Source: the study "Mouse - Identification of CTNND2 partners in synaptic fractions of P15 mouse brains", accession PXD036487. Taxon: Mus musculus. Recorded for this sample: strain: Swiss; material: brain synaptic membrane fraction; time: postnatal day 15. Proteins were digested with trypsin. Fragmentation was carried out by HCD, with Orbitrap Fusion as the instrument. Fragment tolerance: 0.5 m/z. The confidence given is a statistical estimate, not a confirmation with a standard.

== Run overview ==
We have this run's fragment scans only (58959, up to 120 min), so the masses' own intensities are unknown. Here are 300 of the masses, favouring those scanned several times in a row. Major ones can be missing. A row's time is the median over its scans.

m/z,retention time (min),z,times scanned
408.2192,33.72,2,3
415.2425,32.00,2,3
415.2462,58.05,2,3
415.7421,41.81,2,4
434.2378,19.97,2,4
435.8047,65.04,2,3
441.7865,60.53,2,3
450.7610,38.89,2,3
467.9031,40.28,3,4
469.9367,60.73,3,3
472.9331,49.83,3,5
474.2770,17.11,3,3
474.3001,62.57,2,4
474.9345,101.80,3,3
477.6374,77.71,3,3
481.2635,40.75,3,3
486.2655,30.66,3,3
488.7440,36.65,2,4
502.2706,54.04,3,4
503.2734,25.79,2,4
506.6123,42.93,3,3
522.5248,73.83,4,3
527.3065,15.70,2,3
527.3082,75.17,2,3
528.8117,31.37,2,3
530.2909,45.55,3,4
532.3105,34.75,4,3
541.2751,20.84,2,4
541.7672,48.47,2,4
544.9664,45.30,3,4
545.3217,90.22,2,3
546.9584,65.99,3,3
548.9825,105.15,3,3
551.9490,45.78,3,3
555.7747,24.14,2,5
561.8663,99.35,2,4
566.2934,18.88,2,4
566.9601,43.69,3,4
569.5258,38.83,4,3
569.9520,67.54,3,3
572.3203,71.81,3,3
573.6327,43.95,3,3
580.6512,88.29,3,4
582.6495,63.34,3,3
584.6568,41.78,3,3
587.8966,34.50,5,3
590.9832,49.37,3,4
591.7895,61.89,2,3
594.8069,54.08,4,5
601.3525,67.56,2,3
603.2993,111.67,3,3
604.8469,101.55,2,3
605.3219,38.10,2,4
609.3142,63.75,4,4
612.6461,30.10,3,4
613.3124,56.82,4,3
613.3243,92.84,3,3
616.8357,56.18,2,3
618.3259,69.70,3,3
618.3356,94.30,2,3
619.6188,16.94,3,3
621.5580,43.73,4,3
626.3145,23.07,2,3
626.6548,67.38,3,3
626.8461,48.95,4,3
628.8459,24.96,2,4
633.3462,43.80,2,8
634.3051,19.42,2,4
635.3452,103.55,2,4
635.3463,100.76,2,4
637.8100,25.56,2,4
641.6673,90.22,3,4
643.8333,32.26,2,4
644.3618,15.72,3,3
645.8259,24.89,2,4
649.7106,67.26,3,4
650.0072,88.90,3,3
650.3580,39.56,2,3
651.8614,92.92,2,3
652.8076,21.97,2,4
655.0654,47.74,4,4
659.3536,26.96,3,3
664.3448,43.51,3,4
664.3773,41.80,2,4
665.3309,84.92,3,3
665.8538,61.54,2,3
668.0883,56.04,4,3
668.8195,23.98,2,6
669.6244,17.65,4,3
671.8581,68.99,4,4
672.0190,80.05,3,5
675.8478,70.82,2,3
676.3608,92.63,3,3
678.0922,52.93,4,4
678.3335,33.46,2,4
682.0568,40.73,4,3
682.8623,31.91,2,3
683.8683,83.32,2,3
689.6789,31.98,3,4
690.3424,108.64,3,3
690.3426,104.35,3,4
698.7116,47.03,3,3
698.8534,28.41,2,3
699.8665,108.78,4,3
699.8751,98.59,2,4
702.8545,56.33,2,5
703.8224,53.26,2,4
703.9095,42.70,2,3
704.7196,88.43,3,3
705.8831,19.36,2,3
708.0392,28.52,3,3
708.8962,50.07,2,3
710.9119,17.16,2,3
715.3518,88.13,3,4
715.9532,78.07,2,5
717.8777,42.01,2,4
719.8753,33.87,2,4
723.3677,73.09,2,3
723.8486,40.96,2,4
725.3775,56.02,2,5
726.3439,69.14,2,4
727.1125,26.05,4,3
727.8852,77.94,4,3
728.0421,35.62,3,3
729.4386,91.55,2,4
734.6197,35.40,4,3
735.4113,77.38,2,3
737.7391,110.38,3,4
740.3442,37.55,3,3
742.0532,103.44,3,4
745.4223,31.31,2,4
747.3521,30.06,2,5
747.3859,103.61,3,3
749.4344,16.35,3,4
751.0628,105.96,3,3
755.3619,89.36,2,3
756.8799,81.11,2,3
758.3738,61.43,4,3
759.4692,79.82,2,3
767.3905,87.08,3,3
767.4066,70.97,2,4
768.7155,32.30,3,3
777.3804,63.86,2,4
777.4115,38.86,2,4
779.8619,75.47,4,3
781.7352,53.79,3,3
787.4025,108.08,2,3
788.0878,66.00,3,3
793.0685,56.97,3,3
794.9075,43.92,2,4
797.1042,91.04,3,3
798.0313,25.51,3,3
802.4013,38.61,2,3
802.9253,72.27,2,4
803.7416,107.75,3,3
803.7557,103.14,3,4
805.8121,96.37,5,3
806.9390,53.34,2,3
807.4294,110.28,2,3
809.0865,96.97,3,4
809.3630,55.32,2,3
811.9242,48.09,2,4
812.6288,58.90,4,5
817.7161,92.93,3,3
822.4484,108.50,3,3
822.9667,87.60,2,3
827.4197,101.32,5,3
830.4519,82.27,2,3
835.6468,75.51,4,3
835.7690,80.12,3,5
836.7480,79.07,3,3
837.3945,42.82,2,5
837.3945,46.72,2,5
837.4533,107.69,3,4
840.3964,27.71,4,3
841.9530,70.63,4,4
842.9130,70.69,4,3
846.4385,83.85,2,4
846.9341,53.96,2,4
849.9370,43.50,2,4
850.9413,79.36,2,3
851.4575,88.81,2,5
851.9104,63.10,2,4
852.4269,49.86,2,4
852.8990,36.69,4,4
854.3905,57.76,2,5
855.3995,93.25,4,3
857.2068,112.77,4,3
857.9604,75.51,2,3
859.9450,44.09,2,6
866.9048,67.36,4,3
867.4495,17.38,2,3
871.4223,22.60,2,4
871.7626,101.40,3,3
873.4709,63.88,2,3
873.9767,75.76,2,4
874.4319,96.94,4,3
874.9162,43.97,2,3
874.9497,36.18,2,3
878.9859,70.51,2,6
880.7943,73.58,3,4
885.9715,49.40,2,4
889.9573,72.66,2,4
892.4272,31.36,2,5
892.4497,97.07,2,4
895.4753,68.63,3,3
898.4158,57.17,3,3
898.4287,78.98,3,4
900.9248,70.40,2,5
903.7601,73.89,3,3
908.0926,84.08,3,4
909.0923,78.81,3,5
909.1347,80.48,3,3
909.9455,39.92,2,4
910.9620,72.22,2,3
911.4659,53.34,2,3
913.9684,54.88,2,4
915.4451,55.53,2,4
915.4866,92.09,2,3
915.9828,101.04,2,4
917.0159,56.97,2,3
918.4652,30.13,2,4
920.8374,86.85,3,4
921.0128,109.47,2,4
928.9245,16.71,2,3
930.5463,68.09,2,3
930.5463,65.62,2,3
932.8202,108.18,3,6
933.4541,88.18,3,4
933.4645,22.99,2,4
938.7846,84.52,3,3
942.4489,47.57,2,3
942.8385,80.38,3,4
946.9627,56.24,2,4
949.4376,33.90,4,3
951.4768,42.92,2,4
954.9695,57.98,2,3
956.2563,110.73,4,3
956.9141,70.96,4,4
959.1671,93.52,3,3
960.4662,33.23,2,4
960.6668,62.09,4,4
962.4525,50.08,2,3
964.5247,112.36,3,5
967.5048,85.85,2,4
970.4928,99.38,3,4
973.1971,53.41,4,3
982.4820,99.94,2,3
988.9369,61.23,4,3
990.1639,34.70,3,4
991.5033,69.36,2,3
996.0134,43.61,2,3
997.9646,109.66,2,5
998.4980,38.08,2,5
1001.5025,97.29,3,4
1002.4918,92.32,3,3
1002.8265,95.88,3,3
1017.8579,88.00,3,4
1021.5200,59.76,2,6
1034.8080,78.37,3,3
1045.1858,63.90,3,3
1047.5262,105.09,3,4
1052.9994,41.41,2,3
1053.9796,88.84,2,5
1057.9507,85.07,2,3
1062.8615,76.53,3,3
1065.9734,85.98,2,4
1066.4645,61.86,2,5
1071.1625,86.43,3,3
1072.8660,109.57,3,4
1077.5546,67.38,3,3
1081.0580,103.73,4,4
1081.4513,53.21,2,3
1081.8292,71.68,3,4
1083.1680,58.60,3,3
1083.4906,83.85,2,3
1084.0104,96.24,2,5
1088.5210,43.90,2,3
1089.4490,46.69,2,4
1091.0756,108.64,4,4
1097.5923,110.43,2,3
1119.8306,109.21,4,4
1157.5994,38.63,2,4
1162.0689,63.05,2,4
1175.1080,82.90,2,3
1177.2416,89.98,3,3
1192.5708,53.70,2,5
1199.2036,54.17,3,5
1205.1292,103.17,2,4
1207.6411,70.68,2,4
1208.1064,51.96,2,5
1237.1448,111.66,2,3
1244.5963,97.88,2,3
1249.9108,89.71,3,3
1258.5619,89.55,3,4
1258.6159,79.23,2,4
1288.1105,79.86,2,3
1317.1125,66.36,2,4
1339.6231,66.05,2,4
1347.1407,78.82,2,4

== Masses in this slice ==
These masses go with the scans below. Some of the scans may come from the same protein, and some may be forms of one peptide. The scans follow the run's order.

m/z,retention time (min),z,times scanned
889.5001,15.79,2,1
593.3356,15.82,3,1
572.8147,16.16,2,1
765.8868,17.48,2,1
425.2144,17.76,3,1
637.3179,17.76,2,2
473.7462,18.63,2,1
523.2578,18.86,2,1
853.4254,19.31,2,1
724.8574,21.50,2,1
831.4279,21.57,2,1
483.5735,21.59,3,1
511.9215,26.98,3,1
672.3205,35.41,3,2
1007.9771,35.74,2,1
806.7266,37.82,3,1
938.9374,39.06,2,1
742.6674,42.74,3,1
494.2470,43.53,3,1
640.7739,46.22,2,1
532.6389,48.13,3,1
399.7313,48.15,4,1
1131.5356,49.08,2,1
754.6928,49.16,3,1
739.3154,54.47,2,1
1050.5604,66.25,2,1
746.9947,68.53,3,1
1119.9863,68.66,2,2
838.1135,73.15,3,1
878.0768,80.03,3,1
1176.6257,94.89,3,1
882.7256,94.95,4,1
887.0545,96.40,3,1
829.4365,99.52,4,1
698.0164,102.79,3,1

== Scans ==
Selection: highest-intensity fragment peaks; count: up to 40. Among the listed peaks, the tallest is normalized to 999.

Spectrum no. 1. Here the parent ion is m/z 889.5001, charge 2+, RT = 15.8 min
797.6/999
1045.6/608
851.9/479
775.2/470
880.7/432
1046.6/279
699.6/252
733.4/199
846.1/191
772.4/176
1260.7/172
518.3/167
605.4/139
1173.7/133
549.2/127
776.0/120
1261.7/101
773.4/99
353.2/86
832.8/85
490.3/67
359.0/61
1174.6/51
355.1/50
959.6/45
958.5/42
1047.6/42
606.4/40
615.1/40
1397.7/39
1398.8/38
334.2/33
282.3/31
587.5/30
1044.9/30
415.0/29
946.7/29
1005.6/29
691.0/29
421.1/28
Explained peaks:
y15(2+) 797.6
y10 1045.6
prec-H2O(2+) 880.7
y10 iso1 1046.6
y13(2+) 699.6
b7 733.4
y12 1260.7
b5 518.3
b6 605.4
y11 1173.7
y12 iso1 1261.7
a4 353.2
a5 490.3
y11 iso1 1174.6
b9 958.5
b6 iso1 606.4
b3 282.3
Leading candidate: LAPVHSKPKPSTTATSR, probability 99%
From: Spermatogenesis-associated protein 2 (Spata2, Q8K004)

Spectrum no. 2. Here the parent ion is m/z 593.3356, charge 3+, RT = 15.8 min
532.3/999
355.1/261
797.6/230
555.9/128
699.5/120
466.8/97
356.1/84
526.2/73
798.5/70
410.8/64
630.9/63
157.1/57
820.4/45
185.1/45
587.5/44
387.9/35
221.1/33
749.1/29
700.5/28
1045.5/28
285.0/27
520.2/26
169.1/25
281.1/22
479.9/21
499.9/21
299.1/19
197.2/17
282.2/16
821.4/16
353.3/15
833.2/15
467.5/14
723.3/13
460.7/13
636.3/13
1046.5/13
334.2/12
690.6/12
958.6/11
Same neutral mass as scan 1, at another charge and at about the same time. Shared peaks include that scan's b9, y10 and y15(2+).
Explained peaks:
y15(3+) 532.3
y15(2+) 797.6
y16(3+) 555.9
y13(2+) or b14-H2O(2+) 699.5
y13(3+) or b14-H2O(3+) 466.8
y8(2+) 410.8
y12(2+) 630.9
y8 820.4
b2 185.1
y14(2+) 749.1
y10 1045.5
b9(2+) 479.9
y14(3+) 499.9
y8 iso1 821.4
y10 iso1 1046.5
b9 958.6
Leading candidate: LAPVHSKPKPSTTATSR, probability 99%
From: Spermatogenesis-associated protein 2 (Spata2, Q8K004)

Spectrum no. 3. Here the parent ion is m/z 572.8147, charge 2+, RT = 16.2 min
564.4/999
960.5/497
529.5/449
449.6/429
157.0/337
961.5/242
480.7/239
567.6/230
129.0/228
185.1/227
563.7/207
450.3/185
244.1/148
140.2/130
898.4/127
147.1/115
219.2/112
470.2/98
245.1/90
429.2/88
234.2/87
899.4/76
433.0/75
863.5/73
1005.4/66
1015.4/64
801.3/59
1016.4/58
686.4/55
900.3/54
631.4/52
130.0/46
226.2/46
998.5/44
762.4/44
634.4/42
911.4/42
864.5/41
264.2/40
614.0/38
Explained peaks:
y9 960.5
y10(2+) 529.5
a2 157.0
y9 iso1 961.5
y9(2+) 480.7
y1-H2O 129.0
b2 185.1
prec-H2O(2+) 563.7
y5-H2O(2+) 244.1
y1 147.1
y2 234.2
y8 863.5
b10 998.5
y7 762.4
y6 634.4
b9 911.4
y8 iso1 864.5
b3-H2O 264.2
Leading candidate: SPPTKESALSK, probability 99%
From: Spermatogenesis-associated protein 2 (Spata2, Q8K004)

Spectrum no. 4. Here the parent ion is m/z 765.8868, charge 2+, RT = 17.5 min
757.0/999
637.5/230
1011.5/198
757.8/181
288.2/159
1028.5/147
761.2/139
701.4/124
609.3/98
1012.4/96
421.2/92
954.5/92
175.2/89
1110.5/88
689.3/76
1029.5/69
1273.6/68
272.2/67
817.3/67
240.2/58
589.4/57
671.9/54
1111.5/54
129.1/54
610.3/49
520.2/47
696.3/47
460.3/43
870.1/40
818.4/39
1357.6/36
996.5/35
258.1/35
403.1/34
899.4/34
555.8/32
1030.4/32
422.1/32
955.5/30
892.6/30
Explained peaks:
prec-H2O(2+) 757.0
y11(2+) 637.5
y9 1011.5
y12(2+) 701.4
y9 iso1 1012.4
b3 421.2
y8 954.5
y1 175.2
y10 1110.5
y6 689.3
y11 1273.6
y2-H2O 272.2
y7 817.3
b2-H2O 240.2
b4 520.2
b6-H2O 696.3
y4 460.3
y7 iso1 818.4
b2 258.1
b3 iso1 422.1
y8 iso1 955.5
Leading candidate: EKYVGHQTQGLDR, probability 99%
From: Spermatogenesis-associated protein 2 (Spata2, Q8K004)

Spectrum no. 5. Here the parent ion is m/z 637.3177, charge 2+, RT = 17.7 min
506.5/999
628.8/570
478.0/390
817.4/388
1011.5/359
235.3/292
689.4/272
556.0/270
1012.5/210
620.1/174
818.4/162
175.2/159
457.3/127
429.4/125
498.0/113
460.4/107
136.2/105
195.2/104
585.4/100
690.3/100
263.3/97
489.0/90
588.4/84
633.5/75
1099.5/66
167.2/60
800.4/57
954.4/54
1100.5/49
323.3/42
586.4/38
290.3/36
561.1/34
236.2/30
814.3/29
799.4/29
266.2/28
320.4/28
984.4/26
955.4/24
Against scan 4, the neutral mass is about 257.14 Da lighter. Shared peaks include that scan's y1, y4, y6, y7, y8 and y9. Shifted by that mass: that scan's b4 to 263.3 (b2 here).
Explained peaks:
y9(2+) 506.5
y8(2+) 478.0
y7 817.4
y9 1011.5
a2 235.3
y6 689.4
y10(2+) 556.0
y9 iso1 1012.5
y7 iso1 818.4
y1 175.2
b4 457.3
a4 429.4
y4 460.4
b5 585.4
y6 iso1 690.3
b2 263.3
y5 588.4
b10 1099.5
y7-NH3 800.4
y8 954.4
b10 iso1 1100.5
b5 iso1 586.4
y2 290.3
b7 814.3
y7-H2O 799.4
b3 320.4
b9 984.4
y8 iso1 955.4
Leading candidate: YVGHQTQGLDR, probability 99%
From: Spermatogenesis-associated protein 2 (Spata2, Q8K004)

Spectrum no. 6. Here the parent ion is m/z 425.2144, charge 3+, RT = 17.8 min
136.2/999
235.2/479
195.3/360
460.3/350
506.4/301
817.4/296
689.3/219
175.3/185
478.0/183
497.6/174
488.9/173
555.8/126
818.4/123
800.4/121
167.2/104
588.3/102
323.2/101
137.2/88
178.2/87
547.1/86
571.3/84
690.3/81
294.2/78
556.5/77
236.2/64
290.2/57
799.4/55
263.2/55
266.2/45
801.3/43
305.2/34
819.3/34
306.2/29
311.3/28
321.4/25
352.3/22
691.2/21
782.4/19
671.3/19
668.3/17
Same neutral mass as scan 5, in a different charge state and at about the same time. Recurring here: scan 5's y2, y4, y5, y6, y7, y8(2+), y9(2+) and y10(2+).
Explained peaks:
imm Y 136.2
a2 235.2
y4 460.3
y9(2+) 506.4
y7 817.4
y6 689.3
y1 175.3
y8(2+) 478.0
y10(2+) 555.8
y7 iso1 818.4
y7-NH3 800.4
y5 588.3
y5-NH3 571.3
y6 iso1 690.3
y2 290.2
y7-H2O 799.4
b2 263.2
y7-NH3 iso1 801.3
y6-H2O 671.3
b6-H2O 668.3
Leading candidate: YVGHQTQGLDR, probability 99%
From: Spermatogenesis-associated protein 2 (Spata2, Q8K004)

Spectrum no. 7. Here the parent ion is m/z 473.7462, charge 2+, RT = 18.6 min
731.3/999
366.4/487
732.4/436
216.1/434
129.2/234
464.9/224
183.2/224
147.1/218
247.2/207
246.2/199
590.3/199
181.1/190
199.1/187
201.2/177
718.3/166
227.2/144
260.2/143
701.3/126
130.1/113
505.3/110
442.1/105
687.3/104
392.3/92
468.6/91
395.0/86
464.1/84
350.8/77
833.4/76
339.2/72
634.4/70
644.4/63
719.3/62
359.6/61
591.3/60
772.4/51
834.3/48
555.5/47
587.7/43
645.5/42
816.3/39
Explained peaks:
y7 731.3
y7(2+) 366.4
y7 iso1 732.4
b2 216.1
y1-H2O 129.2
prec-H2O(2+) 464.9
y1 147.1
b2-NH3 199.1
y5 505.3
b4 442.1
y4 392.3
y6 634.4
a8 772.4
Leading candidate: SQPELSTGK, probability 99%
From: PEX5-related protein (Pex5l, Q8C437)

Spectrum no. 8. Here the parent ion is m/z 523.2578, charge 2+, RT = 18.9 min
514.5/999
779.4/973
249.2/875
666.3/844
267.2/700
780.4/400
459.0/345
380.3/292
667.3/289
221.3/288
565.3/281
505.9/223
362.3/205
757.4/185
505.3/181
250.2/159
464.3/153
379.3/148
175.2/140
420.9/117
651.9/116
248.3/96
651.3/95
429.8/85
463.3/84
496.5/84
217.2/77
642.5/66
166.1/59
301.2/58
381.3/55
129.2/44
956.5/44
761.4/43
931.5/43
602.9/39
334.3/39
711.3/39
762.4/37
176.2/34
Explained peaks:
prec-H2O(2+) 514.5
y7 779.4
b2-H2O 249.2
y6 666.3
b2 267.2
y7 iso1 780.4
y8(2+) 459.0
b3 380.3
y6 iso1 667.3
y5 565.3
b3-H2O 362.3
y4 464.3
y1 175.2
b6-H2O 651.3
b4-H2O 463.3
y7-H2O 761.4
Leading candidate: EHLTTSMAR, probability 99%
From: Spermatogenesis-associated protein 2 (Spata2, Q8K004)

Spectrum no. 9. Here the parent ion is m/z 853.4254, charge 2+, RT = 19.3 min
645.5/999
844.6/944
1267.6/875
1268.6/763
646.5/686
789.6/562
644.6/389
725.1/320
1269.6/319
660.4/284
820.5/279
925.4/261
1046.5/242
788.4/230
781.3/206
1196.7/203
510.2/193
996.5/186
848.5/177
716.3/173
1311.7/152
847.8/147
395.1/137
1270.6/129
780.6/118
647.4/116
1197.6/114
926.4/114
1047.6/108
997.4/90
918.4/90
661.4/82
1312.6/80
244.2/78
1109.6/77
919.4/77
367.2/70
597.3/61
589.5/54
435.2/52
Explained peaks:
prec-H2O(2+) 844.6
y13(2+) 725.1
y5 660.4
y8 925.4
b11 1046.5
y7 788.4
b8 781.3
y11 1196.7
b5 510.2
y9 996.5
y12 1311.7
b4 395.1
b15(2+) 780.6
y11 iso1 1197.6
y8 iso1 926.4
b11 iso1 1047.6
y9 iso1 997.4
b9 918.4
y5 iso1 661.4
y12 iso1 1312.6
y10 1109.6
a4 367.2
b6 597.3
Leading candidate: ASVHDSLAHGAPMREK, probability 99%
From: Spermatogenesis-associated protein 2 (Spata2, Q8K004)

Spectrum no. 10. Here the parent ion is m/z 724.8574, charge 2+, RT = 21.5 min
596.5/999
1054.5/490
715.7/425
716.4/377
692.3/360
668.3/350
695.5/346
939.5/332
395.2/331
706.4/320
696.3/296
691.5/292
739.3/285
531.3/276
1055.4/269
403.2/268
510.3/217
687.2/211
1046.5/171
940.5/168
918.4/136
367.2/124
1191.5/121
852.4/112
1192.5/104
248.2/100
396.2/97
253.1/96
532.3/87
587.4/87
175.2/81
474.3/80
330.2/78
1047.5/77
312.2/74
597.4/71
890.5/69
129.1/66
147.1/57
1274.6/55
Against scan 9, the neutral mass is about 257.14 Da lighter. The peaks in common include that scan's b4, b5, b9 and b11. Moved by the same mass: scan 9's y5 to 403.2 (y3 here), y7 to 531.3 (y5 here), y8 to 668.3 (y6 here), y9 to 739.3 (y7 here), y10 to 852.4 (y8 here).
Explained peaks:
y11(2+) 596.5
y10 1054.5
prec-H2O(2+) 715.7
b7-H2O 692.3
y6 668.3
y9 939.5
b4 395.2
y7 739.3
y5 531.3
y10 iso1 1055.4
y3 403.2
b5 510.3
b11 1046.5
y9 iso1 940.5
b9 918.4
a4 367.2
y11 1191.5
y8 852.4
y11 iso1 1192.5
b4 iso1 396.2
y5 iso1 532.3
y11-H2O(2+) 587.4
y1 175.2
y4 474.3
b11 iso1 1047.5
a9 890.5
b13 1274.6
Leading candidate: ASVHDSLAHGAPMR, probability 99%
From: Spermatogenesis-associated protein 2 (Spata2, Q8K004)

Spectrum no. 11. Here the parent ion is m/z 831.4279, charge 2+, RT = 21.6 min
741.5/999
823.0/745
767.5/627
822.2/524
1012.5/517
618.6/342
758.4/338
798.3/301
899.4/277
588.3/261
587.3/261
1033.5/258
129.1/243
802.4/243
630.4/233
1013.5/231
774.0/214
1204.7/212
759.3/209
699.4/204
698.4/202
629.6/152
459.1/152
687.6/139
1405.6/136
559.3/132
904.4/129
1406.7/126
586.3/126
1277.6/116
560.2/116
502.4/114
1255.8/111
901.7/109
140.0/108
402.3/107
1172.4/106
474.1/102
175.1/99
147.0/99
Explained peaks:
b6-NH3 741.5
y12(2+) 767.5
prec-H2O(2+) 822.2
b6 758.4
y8 1033.5
y1-H2O 129.1
b6 iso1 759.3
b5 629.6
y11 1405.6
y7 904.4
y11 iso1 1406.7
y10 1277.6
y3 402.3
y1 147.0
Leading candidate: KQQMLENQMEVRK, probability 99%
From: Spectrin beta chain, non-erythrocytic 1 (Sptbn1, Q62261)

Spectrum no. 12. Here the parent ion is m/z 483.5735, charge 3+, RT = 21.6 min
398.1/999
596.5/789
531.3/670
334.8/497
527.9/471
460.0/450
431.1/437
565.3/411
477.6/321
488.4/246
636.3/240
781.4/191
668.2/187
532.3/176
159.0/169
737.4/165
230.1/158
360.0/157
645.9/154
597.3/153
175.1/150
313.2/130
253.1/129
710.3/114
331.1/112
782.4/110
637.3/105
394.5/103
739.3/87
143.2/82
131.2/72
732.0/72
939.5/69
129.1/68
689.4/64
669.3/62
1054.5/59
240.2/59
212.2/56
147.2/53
Same neutral mass as scan 10, at another charge and at about the same time. Shared peaks include that scan's y1, y5, y6, y7, y9, y10 and y11(2+).
Explained peaks:
y11(3+) 398.1
y11(2+) 596.5
y5 531.3
y6(2+) 334.8
y10(2+) 527.9
b9(2+) or y13(3+) 460.0
y12(3+) 431.1
prec-H2O(3+) 477.6
b10(2+) 488.4
b8 781.4
y6 668.2
y5 iso1 532.3
b2 159.0
a3 230.1
y12(2+) 645.9
y1 175.1
b7 710.3
b8 iso1 782.4
y7 739.3
a2 131.2
y9 939.5
y13(2+) 689.4
y6 iso1 669.3
y10 1054.5
b3-H2O 240.2
Leading candidate: ASVHDSLAHGAPMR, probability 99%
From: Spermatogenesis-associated protein 2 (Spata2, Q8K004)

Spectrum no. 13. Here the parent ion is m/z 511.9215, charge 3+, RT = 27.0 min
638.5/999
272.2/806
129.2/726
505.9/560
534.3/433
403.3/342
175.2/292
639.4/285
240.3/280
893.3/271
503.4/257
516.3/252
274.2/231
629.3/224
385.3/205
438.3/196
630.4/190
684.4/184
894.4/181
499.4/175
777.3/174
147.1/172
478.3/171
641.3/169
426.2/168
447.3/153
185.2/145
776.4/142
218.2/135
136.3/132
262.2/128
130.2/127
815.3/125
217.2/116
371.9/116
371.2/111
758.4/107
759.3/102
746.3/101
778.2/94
Relative to scan 11, the neutral mass is about 128.10 Da lighter. The peaks in common include that scan's b5 and b6. Shifted by that mass: that scan's y3 to 274.2 (y2 here), y7 to 776.4 (y6 here).
Explained peaks:
b2(2+) 129.2
prec-H2O(3+) 505.9
y4 534.3
y3 403.3
y1 175.2
b2-NH3 240.3
b4 516.3
y2 274.2
b5 629.3
b3 385.3
y6 776.4
b6 758.4
Leading candidate: KQQMLENQMEVR, probability 99%
From: Spectrin beta chain, non-erythrocytic 1 (Sptbn1, Q62261)

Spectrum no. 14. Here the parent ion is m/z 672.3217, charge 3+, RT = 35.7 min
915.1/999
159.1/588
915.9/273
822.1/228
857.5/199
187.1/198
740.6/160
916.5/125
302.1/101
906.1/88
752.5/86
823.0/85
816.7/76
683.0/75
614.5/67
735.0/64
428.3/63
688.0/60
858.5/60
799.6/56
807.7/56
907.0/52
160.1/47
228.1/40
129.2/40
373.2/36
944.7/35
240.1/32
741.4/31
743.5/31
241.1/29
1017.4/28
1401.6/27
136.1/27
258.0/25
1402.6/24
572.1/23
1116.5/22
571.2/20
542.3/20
Explained peaks:
y15(2+) 915.1
imm W 159.1
y13(2+) 822.1
y14(2+) 857.5
b2 187.1
y12(2+) 740.6
b3 302.1
y15-H2O(2+) 906.1
y11(2+) 683.0
y4 428.3
y7 799.6
y1-H2O 129.2
b4 373.2
imm Y 136.1
y14(3+) 572.1
Leading candidate: SVDAYDSYWESRKPPSK, probability 90%
From: Spermatogenesis-associated protein 2 (Spata2, Q8K004)

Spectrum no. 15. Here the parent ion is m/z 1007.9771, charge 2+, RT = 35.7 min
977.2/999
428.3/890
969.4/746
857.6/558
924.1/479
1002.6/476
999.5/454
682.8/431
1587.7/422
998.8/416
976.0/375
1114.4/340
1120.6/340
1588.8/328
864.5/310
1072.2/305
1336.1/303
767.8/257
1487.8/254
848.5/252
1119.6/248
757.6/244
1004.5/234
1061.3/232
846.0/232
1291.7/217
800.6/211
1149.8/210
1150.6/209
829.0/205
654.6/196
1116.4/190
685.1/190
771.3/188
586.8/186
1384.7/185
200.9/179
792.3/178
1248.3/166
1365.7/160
The same neutral mass as scan 14, at another charge and at about the same time. Shared peaks include scan 14's y4, y11(2+) and y14(2+).
Explained peaks:
y4 428.3
y14(2+) 857.6
y11(2+) 682.8
b13 1587.7
prec-H2O(2+) 998.8
y9 1114.4
b13 iso1 1588.8
y14-H2O(2+) 848.5
Leading candidate: SVDAYDSYWESRKPPSK, probability 90%
From: Spermatogenesis-associated protein 2 (Spata2, Q8K004)

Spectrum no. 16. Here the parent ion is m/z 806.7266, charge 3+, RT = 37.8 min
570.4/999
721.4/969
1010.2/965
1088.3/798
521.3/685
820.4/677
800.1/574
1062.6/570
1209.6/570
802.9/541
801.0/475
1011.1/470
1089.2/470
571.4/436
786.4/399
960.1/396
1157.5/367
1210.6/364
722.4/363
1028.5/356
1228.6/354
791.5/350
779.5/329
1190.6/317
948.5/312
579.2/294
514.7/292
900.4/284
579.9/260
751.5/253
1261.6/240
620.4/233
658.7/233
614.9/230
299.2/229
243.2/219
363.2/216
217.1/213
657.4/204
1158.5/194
Explained peaks:
b4 570.4
y7 721.4
y5 521.3
y8 820.4
b13(2+) 800.1
y10 1062.6
b4 iso1 571.4
b6 786.4
b9 1157.5
y7 iso1 722.4
b8 or b18(2+) 1028.5
b10 1228.6
y11 1190.6
y9 948.5
b9(2+) 579.2
b8(2+) 514.7
b7 900.4
y12 1261.6
y6 620.4
b10(2+) 614.9
a2 243.2
y3 363.2
b5 657.4
b9 iso1 1158.5
Leading candidate: RNWISENQEAQNQVTVSASEK, probability 99%
From: PEX5-related protein (Pex5l, Q8C437)

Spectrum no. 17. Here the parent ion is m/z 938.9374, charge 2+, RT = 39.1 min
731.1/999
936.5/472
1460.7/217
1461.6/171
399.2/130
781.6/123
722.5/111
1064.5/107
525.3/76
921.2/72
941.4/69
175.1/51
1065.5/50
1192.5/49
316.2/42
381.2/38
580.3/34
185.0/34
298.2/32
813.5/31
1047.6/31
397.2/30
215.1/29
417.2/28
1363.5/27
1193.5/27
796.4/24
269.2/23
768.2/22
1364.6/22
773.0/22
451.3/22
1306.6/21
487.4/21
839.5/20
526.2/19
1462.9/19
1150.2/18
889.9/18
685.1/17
Explained peaks:
y13(2+) 731.1
y8 936.5
y13 1460.7
y13 iso1 1461.6
b4-H2O 399.2
y14(2+) 781.6
y9 1064.5
b9 941.4
y1 175.1
y9 iso1 1065.5
y10 1192.5
b3 316.2
y4 580.3
b3-H2O 298.2
b8 813.5
y9-NH3 1047.6
b2 215.1
b4 417.2
y12 1363.5
y10 iso1 1193.5
b8-NH3 796.4
y12 iso1 1364.6
y3 451.3
y11 1306.6
y7 839.5
Leading candidate: VDTTPGNQQPGSDEYLR, probability 99%
From: Spermatogenesis-associated protein 2 (Spata2, Q8K004)

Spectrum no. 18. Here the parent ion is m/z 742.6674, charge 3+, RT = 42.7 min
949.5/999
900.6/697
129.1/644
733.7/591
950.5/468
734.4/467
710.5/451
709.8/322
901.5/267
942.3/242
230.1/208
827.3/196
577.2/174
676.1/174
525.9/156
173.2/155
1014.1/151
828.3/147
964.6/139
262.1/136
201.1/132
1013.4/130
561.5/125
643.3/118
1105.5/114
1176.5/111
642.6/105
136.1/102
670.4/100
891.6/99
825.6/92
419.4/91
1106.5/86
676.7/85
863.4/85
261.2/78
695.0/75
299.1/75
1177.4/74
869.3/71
Explained peaks:
y15(2+) 949.5
y15-H3PO4(2+) or y14(2+) 900.6
y7 942.3
y6 827.3
y4 577.2
y16(3+) 676.1
b9(2+) 525.9
a2 173.2
y16-H3PO4(2+) 964.6
y2 262.1
b2 201.1
y16(2+) 1013.4
b10(2+) 561.5
y8 1105.5
y9 1176.5
imm Y 136.1
b14(2+) 825.6
b8-H3PO4(2+) 419.4
y8 iso1 1106.5
b13-H3PO4(2+) 695.0
y9 iso1 1177.4
b15-H3PO4(2+) 869.3
Leading candidate: VTKPSRS(ph)VDAYDSYWESR, probability 55%; or VTKPS(ph)RSVDAYDSYWESR, probability 40%
From: Spermatogenesis-associated protein 2 (Spata2, Q8K004)

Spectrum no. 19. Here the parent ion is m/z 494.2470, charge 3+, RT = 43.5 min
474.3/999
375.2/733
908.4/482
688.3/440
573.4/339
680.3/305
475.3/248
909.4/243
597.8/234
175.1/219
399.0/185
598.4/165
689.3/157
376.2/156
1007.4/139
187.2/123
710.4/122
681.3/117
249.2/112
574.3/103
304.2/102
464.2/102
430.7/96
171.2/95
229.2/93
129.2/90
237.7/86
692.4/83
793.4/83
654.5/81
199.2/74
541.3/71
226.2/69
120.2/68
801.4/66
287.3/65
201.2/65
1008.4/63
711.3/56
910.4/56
Explained peaks:
y4 474.3
y3 375.2
b8 908.4
y6 688.3
y5 573.4
b6 680.3
y4 iso1 475.3
b8 iso1 909.4
y1 175.1
y6 iso1 689.3
y3 iso1 376.2
b9 1007.4
b6 iso1 681.3
y5 iso1 574.3
y2 304.2
b4 464.2
y4(2+) 237.7
b7 793.4
b2-H2O 226.2
y7 801.4
b9 iso1 1008.4
Leading candidate: DKGYSELDVVAER, probability 99%
From: Spermatogenesis-associated protein 2 (Spata2, Q8K004)

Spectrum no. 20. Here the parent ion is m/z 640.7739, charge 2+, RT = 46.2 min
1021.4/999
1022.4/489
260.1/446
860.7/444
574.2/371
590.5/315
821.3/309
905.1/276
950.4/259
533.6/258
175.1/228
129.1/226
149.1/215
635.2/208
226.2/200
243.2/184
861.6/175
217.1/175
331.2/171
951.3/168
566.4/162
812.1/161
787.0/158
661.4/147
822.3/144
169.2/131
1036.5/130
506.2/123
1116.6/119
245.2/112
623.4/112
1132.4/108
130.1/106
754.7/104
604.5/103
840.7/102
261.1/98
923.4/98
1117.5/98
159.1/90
Explained peaks:
y8 1021.4
y8 iso1 1022.4
b2 260.1
y6 821.3
y7 950.4
y1 175.1
y5 635.2
b2-NH3 243.2
b3 331.2
y7 iso1 951.3
y9-H2O(2+) 566.4
y6 iso1 822.3
y4 506.2
y9-NH3 1132.4
imm W 159.1
Leading candidate: MQAEWEEMAR, probability 99%
From: PEX5-related protein (Pex5l, Q8C437)

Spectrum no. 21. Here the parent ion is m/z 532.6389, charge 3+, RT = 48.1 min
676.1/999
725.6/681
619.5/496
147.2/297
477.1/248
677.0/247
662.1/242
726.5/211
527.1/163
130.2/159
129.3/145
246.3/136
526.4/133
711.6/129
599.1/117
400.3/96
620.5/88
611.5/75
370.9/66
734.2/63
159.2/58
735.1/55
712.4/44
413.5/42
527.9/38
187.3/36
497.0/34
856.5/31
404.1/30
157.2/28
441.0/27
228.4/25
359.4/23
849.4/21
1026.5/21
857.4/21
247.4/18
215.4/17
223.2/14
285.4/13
Explained peaks:
b11(2+) 676.1
b12(2+) 725.6
b10(2+) 619.5
y1 147.2
b8(2+) 477.1
y1-NH3 130.2
a1 or y1-H2O 129.3
y2 246.3
b9(2+) 526.4
y12-H2O(2+) 711.6
y10(2+) 599.1
b3 400.3
b6(2+) 370.9
imm W 159.2
b10(3+) 413.5
y7 856.5
y2-H2O 228.4
y3 359.4
y7 iso1 857.4
b2 285.4
Leading candidate: RQDALRPDVWLVK, probability 99%
From: Spermatogenesis-associated protein 2 (Spata2, Q8K004)

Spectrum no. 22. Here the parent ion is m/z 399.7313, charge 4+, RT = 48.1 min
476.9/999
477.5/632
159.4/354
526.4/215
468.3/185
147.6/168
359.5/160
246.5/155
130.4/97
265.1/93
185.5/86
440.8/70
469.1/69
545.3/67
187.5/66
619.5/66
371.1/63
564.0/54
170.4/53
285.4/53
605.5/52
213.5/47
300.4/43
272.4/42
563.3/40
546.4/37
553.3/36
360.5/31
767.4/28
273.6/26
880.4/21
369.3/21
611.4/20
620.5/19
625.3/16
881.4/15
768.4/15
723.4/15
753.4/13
Same neutral mass as scan 21, at another charge and at about the same time. Recurring here: scan 21's b2, b6(2+), b8(2+), b9(2+), b10(2+), y1, y2 and y3.
Explained peaks:
b8(2+) 476.9
imm W 159.4
b9(2+) 526.4
y1 147.6
y3 359.5
y2 246.5
y1-NH3 130.4
y4 545.3
b10(2+) 619.5
b6(2+) 371.1
b2 285.4
y3 iso1 360.5
Leading candidate: RQDALRPDVWLVK, probability 99%
From: Spermatogenesis-associated protein 2 (Spata2, Q8K004)

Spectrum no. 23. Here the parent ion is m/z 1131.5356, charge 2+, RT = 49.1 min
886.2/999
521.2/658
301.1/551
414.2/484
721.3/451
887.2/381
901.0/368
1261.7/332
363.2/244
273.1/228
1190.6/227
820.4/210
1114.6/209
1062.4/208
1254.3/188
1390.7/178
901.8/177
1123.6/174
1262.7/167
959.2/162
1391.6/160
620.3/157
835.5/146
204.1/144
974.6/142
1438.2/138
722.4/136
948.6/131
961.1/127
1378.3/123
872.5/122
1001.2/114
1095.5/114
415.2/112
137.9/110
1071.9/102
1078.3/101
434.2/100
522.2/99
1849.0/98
Compared with scan 16, the neutral mass is about 156.10 Da lighter. The peaks in common include scan 16's y5, y6, y7, y8, y9, y10, y11 and y12. Shifted by that mass: that scan's b4 to 414.2 (b3 here), b9 to 1001.2 (b8 here).
Explained peaks:
y5 521.2
b2 301.1
b3 414.2
y7 721.3
y12 1261.7
y3 363.2
a2 273.1
y11 1190.6
y8 820.4
y10 1062.4
y13 1390.7
y12 iso1 1262.7
y13 iso1 1391.6
y6 620.3
y7 iso1 722.4
y9 948.6
b7 872.5
b8 1001.2
b3 iso1 415.2
y4 434.2
y5 iso1 522.2
y17 1849.0
Leading candidate: NWISENQEAQNQVTVSASEK, probability 99%
From: PEX5-related protein (Pex5l, Q8C437)

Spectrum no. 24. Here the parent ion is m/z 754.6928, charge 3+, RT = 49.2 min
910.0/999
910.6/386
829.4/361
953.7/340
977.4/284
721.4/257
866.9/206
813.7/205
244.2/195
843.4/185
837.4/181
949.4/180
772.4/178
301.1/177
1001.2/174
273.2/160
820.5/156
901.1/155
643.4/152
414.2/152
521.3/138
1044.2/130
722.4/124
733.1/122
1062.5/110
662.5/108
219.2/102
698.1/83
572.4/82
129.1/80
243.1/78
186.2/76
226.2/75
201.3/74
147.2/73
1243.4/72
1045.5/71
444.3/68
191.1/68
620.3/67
The same neutral mass as scan 23, at another charge and at about the same time. The peaks in common include that scan's b2, b3, y5, y6, y7, y8 and y10.
Explained peaks:
y7 721.4
b2 301.1
a2 273.2
y8 820.5
b3 414.2
y5 521.3
y7 iso1 722.4
y10 1062.5
y1-H2O 129.1
y1 147.2
y10-NH3 1045.5
y6 620.3
Leading candidate: NWISENQEAQNQVTVSASEK, probability 90%
From: PEX5-related protein (Pex5l, Q8C437)

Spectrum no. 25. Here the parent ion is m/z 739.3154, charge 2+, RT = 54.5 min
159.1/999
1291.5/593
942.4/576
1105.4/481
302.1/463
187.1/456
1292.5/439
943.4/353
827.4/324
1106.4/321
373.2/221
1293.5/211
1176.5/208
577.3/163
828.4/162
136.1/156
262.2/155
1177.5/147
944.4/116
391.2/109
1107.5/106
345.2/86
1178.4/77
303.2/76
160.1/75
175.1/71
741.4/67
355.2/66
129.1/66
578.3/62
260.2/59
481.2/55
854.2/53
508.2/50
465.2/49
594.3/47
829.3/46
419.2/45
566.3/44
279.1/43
Relative to scan 14, the neutral mass is about 537.33 Da lighter. The peaks in common include scan 14's b2, b3 and b4. Moved by the same mass: scan 14's y7 to 262.2 (y2 here).
Explained peaks:
y10 1291.5
y7 942.4
y8 1105.4
b3 302.1
b2 187.1
y10 iso1 1292.5
y7 iso1 943.4
y6 827.4
y8 iso1 1106.4
b4 373.2
y9 1176.5
y4 577.3
y6 iso1 828.4
imm Y 136.1
y2 262.2
y9 iso1 1177.5
y3 391.2
a4 345.2
y1 175.1
b4-H2O 355.2
y4 iso1 578.3
a5 508.2
Leading candidate: SVDAYDSYWESR, probability 99%
From: Spermatogenesis-associated protein 2 (Spata2, Q8K004)

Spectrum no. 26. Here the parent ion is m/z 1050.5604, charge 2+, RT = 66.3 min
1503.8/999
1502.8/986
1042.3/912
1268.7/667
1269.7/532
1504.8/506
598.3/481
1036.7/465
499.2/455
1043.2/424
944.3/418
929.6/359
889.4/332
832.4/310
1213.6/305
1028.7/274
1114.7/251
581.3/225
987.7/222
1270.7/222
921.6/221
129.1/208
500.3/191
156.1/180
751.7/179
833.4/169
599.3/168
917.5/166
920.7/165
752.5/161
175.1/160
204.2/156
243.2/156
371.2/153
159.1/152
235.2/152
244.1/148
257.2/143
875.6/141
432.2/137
Explained peaks:
y14 iso1 1503.8
y14 1502.8
y12 1268.7
y12 iso1 1269.7
b5 598.3
b4 499.2
y17(2+) or b8 929.6
b7 832.4
b5-NH3 581.3
y9 987.7
b4 iso1 500.3
b7 iso1 833.4
y17-H2O(2+) 920.7
y1 175.1
b2 243.2
b3 371.2
imm W 159.1
Leading candidate: NQQQVPHPAISGNIWAALR, probability 99%
From: PEX5-related protein (Pex5l, Q8C437)

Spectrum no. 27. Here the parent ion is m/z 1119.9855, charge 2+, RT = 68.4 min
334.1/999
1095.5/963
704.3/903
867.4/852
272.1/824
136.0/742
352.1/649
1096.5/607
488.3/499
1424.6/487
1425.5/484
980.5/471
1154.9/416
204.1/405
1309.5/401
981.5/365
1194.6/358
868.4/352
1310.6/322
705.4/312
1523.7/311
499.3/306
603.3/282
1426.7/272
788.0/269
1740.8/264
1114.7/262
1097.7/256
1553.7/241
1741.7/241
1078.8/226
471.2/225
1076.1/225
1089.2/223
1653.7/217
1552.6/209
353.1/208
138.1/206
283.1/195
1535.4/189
Explained peaks:
b3-H2O 334.1
y9 1095.5
y6 704.3
y7 867.4
y2 272.1
imm Y 136.0
b3 352.1
y9 iso1 1096.5
y4 488.3
y12 1424.6
y12 iso1 1425.5
y8 980.5
y11 1309.5
y8 iso1 981.5
y10 1194.6
y7 iso1 868.4
y11 iso1 1310.6
y6 iso1 705.4
b4 499.3
y5 603.3
y15 1740.8
y13 iso1 1553.7
y15 iso1 1741.7
a4 or y4-NH3 471.2
y14 1653.7
y13 1552.6
b3 iso1 353.1
Leading candidate: STYFSTQDDVDLYTDSEPR, probability 99%
From: Spermatogenesis-associated protein 2 (Spata2, Q8K004)

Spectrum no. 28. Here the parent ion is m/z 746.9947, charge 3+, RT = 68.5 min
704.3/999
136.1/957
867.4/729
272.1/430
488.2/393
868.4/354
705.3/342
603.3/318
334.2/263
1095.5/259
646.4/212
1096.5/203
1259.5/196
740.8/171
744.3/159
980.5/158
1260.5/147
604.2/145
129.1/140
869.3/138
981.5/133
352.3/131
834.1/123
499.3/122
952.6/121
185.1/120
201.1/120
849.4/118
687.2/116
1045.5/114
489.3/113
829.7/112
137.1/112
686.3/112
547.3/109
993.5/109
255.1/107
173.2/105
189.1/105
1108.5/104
Same neutral mass as scan 27, in a different charge state and at about the same time. The peaks in common include that scan's b4, y2, y4, y5, y6, y7, y8 and y9.
Explained peaks:
y6 704.3
imm Y 136.1
y7 867.4
y2 272.1
y4 488.2
y7 iso1 868.4
y6 iso1 705.3
y5 603.3
b3-H2O 334.2
y9 1095.5
y11-H2O(2+) 646.4
y9 iso1 1096.5
b11 1259.5
y8 980.5
b11 iso1 1260.5
y5 iso1 604.2
b3 352.3
b4 499.3
y3(2+) 201.1
y7-H2O 849.4
b9 1045.5
y4 iso1 489.3
y6-H2O 686.3
y2-NH3 255.1
b2 189.1
Leading candidate: STYFSTQDDVDLYTDSEPR, probability 99%
From: Spermatogenesis-associated protein 2 (Spata2, Q8K004)

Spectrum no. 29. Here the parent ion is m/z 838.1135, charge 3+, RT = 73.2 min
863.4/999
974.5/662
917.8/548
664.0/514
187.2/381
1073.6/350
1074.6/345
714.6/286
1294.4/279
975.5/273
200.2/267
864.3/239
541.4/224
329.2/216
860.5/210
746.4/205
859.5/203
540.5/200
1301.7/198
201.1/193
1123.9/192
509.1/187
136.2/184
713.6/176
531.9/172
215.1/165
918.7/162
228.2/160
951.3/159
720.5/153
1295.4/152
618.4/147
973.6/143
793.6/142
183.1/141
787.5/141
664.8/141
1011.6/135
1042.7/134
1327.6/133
Explained peaks:
y8 974.5
b13(2+) 664.0
y9 1073.6
y8 iso1 975.5
b2 200.2
y6 746.4
y7 859.5
y11 1301.7
b3(2+) 136.2
b14(2+) 720.5
y5 618.4
b2-NH3 183.1
b10 1011.6
Leading candidate: AQALRGPETSSLDLVDIQTQLEK, probability 90%
From: a variant or close relative of PEX5-related protein (Pex5l, Q8C437)

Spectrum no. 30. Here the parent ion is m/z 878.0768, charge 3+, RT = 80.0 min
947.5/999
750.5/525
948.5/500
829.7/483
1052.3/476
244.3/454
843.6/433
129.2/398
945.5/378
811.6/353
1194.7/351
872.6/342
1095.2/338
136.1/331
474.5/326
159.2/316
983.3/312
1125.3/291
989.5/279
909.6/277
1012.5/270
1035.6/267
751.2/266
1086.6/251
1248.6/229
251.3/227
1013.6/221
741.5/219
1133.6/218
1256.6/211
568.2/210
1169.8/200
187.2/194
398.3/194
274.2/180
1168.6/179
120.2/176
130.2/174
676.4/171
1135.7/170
Explained peaks:
y9 947.5
b12(2+) 750.5
y9 iso1 948.5
b21(3+) 829.7
b13(2+) 843.6
y1-H2O 129.2
imm Y 136.1
y9(2+) 474.5
imm W 159.2
y17(2+) 983.3
y19(2+) 1125.3
b8 1012.5
y11 1248.6
b8 iso1 1013.6
b12-H2O(2+) 741.5
y10 1133.6
b10 1256.6
imm F 120.2
Leading candidate: GYYFHTENPFKDWPGAFEEGLK, probability 90%
From: PEX5-related protein (Pex5l, Q8C437)

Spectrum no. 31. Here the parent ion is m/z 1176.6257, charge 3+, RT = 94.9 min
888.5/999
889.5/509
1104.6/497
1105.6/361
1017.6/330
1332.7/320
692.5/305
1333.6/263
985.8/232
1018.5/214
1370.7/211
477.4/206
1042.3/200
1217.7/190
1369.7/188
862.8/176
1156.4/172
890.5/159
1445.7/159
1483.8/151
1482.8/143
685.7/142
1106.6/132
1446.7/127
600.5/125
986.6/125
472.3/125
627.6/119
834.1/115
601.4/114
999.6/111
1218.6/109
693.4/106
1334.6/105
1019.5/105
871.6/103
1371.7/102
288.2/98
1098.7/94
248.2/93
Explained peaks:
y8 888.5
y8 iso1 889.5
y10 1104.6
y10 iso1 1105.6
y9 1017.6
y12 1332.7
y6 692.5
y12 iso1 1333.6
b20(2+) 985.8
y9 iso1 1018.5
y4 477.4
b21(2+) 1042.3
y11 1217.7
b14 1369.7
b23(2+) or y22-H2O(2+) 1156.4
y13 1445.7
b15 iso1 1483.8
b15 1482.8
b14(2+) 685.7
y13 iso1 1446.7
b12(2+) or b6 600.5
b5 472.3
b17-H2O(2+) 834.1
y9-H2O 999.6
y11 iso1 1218.6
y6 iso1 693.4
b18(2+) 871.6
b3 288.2
b22(2+) or b11 1098.7
y2 248.2
Leading candidate: SEAIAKPVTSNTAVLTTGLDLLDLSEPVSQTQTK, probability 99%
From: a variant or close relative of PEX5-related protein (Pex5l, Q8C437)

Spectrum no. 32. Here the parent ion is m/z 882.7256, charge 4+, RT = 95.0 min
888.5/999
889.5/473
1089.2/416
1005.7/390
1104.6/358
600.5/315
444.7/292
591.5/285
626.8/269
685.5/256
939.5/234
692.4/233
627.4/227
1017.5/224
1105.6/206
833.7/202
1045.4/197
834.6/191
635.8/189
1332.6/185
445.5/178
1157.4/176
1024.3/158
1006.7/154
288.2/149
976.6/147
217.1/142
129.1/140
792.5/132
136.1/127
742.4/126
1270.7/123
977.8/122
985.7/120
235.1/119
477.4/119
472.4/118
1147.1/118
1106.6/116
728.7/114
The same neutral mass as scan 31, in a different charge state and at about the same time. Shared peaks include scan 31's b14(2+), b20(2+), y4, y6, y8, y9, y10 and y12.
Explained peaks:
y8 888.5
y8 iso1 889.5
y10 1104.6
b12(2+) 600.5
y8(2+) 444.7
b14(2+) 685.5
y6 692.4
y9 1017.5
y10 iso1 1105.6
b13(2+) 635.8
y12 1332.6
b3 288.2
b20-H2O(2+) 976.6
b2 217.1
y1-H2O 129.1
b16(2+) 792.5
b15(2+) 742.4
b13 1270.7
b20(2+) 985.7
y4 477.4
b5 472.4
b23-H2O(2+) 1147.1
Leading candidate: SEAIAKPVTSNTAVLTTGLDLLDLSEPVSQTQTK, probability 90%
From: a variant or close relative of PEX5-related protein (Pex5l, Q8C437)

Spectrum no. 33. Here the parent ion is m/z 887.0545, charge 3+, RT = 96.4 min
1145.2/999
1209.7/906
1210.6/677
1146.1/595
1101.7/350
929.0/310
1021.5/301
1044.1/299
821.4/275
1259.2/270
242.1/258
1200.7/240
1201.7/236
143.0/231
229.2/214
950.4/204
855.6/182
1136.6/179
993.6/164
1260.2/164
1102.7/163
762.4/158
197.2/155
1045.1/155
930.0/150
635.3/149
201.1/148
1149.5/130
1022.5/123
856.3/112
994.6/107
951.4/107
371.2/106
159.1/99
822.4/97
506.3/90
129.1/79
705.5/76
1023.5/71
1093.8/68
Relative to scan 20, the neutral mass is about 1378.61 Da heavier. The peaks in common include scan 20's y4, y5, y6 and y8.
Explained peaks:
y18(2+) 1145.2
y19(2+) 1209.7
y17(2+) 1101.7
y14(2+) 929.0
y8 1021.5
y16(2+) 1044.1
y6 821.4
y20(2+) 1259.2
b3 242.1
y19-H2O(2+) 1200.7
b2 143.0
y2-NH3 229.2
y7 or b9 950.4
y13(2+) or b15(2+) 855.6
b10 or y18-NH3(2+) 1136.6
y15(2+) 993.6
y12(2+) 762.4
y5 635.3
y9 1149.5
y8 iso1 1022.5
b4 371.2
imm W 159.1
y6 iso1 822.4
y4 506.3
Leading candidate: AAVESDTEFWDKMQAEWEEMAR, probability 99%
From: PEX5-related protein (Pex5l, Q8C437)

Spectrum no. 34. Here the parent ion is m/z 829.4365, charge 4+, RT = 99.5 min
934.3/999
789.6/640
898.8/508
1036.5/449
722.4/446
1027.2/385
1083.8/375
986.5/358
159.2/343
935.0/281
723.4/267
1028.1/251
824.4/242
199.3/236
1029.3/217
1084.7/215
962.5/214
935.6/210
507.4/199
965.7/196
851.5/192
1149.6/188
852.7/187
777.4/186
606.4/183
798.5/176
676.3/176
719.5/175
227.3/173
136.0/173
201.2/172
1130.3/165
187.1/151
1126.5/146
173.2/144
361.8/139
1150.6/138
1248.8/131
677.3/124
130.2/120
Explained peaks:
b17(2+) 934.3
b14-H2O(2+) 789.6
b16(2+) 898.8
y9 1036.5
y6 722.4
b18(2+) 1027.2
b19(2+) 1083.8
imm W 159.2
y6 iso1 723.4
a2 199.3
y8-NH3 or b8-H2O 962.5
y7 851.5
y10 1149.6
b14(2+) 798.5
b2 227.3
imm Y 136.0
y6(2+) 361.8
y10 iso1 1150.6
Leading candidate: LILEVHQFSRDASVAEAWLLGQEPYLSSR, probability 90%
From: Spectrin beta chain, non-erythrocytic 1 (Sptbn1, Q62261)

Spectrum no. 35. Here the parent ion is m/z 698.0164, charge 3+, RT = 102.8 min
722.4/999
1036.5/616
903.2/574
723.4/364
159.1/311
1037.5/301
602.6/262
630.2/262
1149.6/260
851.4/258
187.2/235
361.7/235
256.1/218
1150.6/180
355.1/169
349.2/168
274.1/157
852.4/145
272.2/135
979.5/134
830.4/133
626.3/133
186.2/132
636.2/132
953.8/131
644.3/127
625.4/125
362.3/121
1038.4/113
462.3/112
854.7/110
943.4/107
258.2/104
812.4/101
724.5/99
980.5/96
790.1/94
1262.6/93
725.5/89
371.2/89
Against scan 34, the neutral mass is about 1222.69 Da lighter. Shared peaks include scan 34's y6, y6(2+), y7, y9 and y10.
Explained peaks:
y6 722.4
y9 1036.5
y6 iso1 723.4
imm W 159.1
y9 iso1 1037.5
y10 1149.6
y7 851.4
b2 187.2
y6(2+) 361.7
b3-H2O 256.1
y10 iso1 1150.6
b4-H2O 355.1
y3 349.2
b3 274.1
y7 iso1 852.4
y8 979.5
b8 830.4
b7-H2O 626.3
y17(2+) 953.8
b7 644.3
y5 625.4
y4 462.3
b9 943.4
b8-H2O 812.4
y8 iso1 980.5
y11 1262.6
Leading candidate: DASVAEAWLLGQEPYLSSR, probability 99%
From: Spectrin beta chain, non-erythrocytic 1 (Sptbn1, Q62261)

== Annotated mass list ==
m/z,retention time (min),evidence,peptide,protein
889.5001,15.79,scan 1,LAPVHSKPKPSTTATSR,Spata2
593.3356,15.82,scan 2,LAPVHSKPKPSTTATSR,Spata2
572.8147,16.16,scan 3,SPPTKESALSK,Spata2
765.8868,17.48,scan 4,EKYVGHQTQGLDR,Spata2
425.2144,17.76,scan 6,YVGHQTQGLDR,Spata2
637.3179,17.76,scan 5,YVGHQTQGLDR,Spata2
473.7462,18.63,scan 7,SQPELSTGK,Pex5l
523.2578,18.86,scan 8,EHLTTSMAR,Spata2
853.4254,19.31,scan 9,ASVHDSLAHGAPMREK,Spata2
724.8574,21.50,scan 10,ASVHDSLAHGAPMR,Spata2
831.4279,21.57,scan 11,KQQMLENQMEVRK,Sptbn1
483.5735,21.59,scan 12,ASVHDSLAHGAPMR,Spata2
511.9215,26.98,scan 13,KQQMLENQMEVR,Sptbn1
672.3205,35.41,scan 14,SVDAYDSYWESRKPPSK,Spata2
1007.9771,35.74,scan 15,SVDAYDSYWESRKPPSK,Spata2
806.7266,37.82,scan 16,RNWISENQEAQNQVTVSASEK,Pex5l
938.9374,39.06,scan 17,VDTTPGNQQPGSDEYLR,Spata2
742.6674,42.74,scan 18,VTKPSRS(ph)VDAYDSYWESR (site uncertain),Spata2
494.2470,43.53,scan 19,DKGYSELDVVAER,Spata2
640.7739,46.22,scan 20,MQAEWEEMAR,Pex5l
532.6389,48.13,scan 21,RQDALRPDVWLVK,Spata2
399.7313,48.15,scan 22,RQDALRPDVWLVK,Spata2
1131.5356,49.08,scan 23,NWISENQEAQNQVTVSASEK,Pex5l
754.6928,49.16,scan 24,NWISENQEAQNQVTVSASEK,Pex5l
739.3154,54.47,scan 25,SVDAYDSYWESR,Spata2
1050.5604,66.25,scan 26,NQQQVPHPAISGNIWAALR,Pex5l
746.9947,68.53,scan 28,STYFSTQDDVDLYTDSEPR,Spata2
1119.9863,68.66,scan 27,STYFSTQDDVDLYTDSEPR,Spata2
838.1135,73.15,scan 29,AQALRGPETSSLDLVDIQTQLEK,a variant or close relative of Pex5l
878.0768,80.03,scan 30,GYYFHTENPFKDWPGAFEEGLK,Pex5l
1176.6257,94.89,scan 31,SEAIAKPVTSNTAVLTTGLDLLDLSEPVSQTQTK,a variant or close relative of Pex5l
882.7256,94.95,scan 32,SEAIAKPVTSNTAVLTTGLDLLDLSEPVSQTQTK,a variant or close relative of Pex5l
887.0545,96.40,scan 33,AAVESDTEFWDKMQAEWEEMAR,Pex5l
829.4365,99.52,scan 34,LILEVHQFSRDASVAEAWLLGQEPYLSSR,Sptbn1
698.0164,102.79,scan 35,DASVAEAWLLGQEPYLSSR,Sptbn1

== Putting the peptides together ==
- Scans 1, 2, 3, 4, 5, 6, 8, 9, 10, 12, 14, 15, 17, 18, 19, 21, 22, 25, 27 and 28: 14 peptides of Spermatogenesis-associated protein 2 (Spata2, Q8K004). These scans cover residues 21-37, 179-191, 213-221, 241-263, 320-338, 343-355, 366-376 and 411-454 of its 515 residues.
- Scans 7, 16, 20, 23, 24, 26, 29, 30, 31, 32 and 33: 9 peptides of PEX5-related protein (Pex5l, Q8C437) or of its close relatives.
- Scans 11, 13, 34 and 35: 4 peptides of Spectrin beta chain, non-erythrocytic 1 (Sptbn1, Q62261). These scans cover residues 1421-1433 and 2015-2043 of its 2363 residues.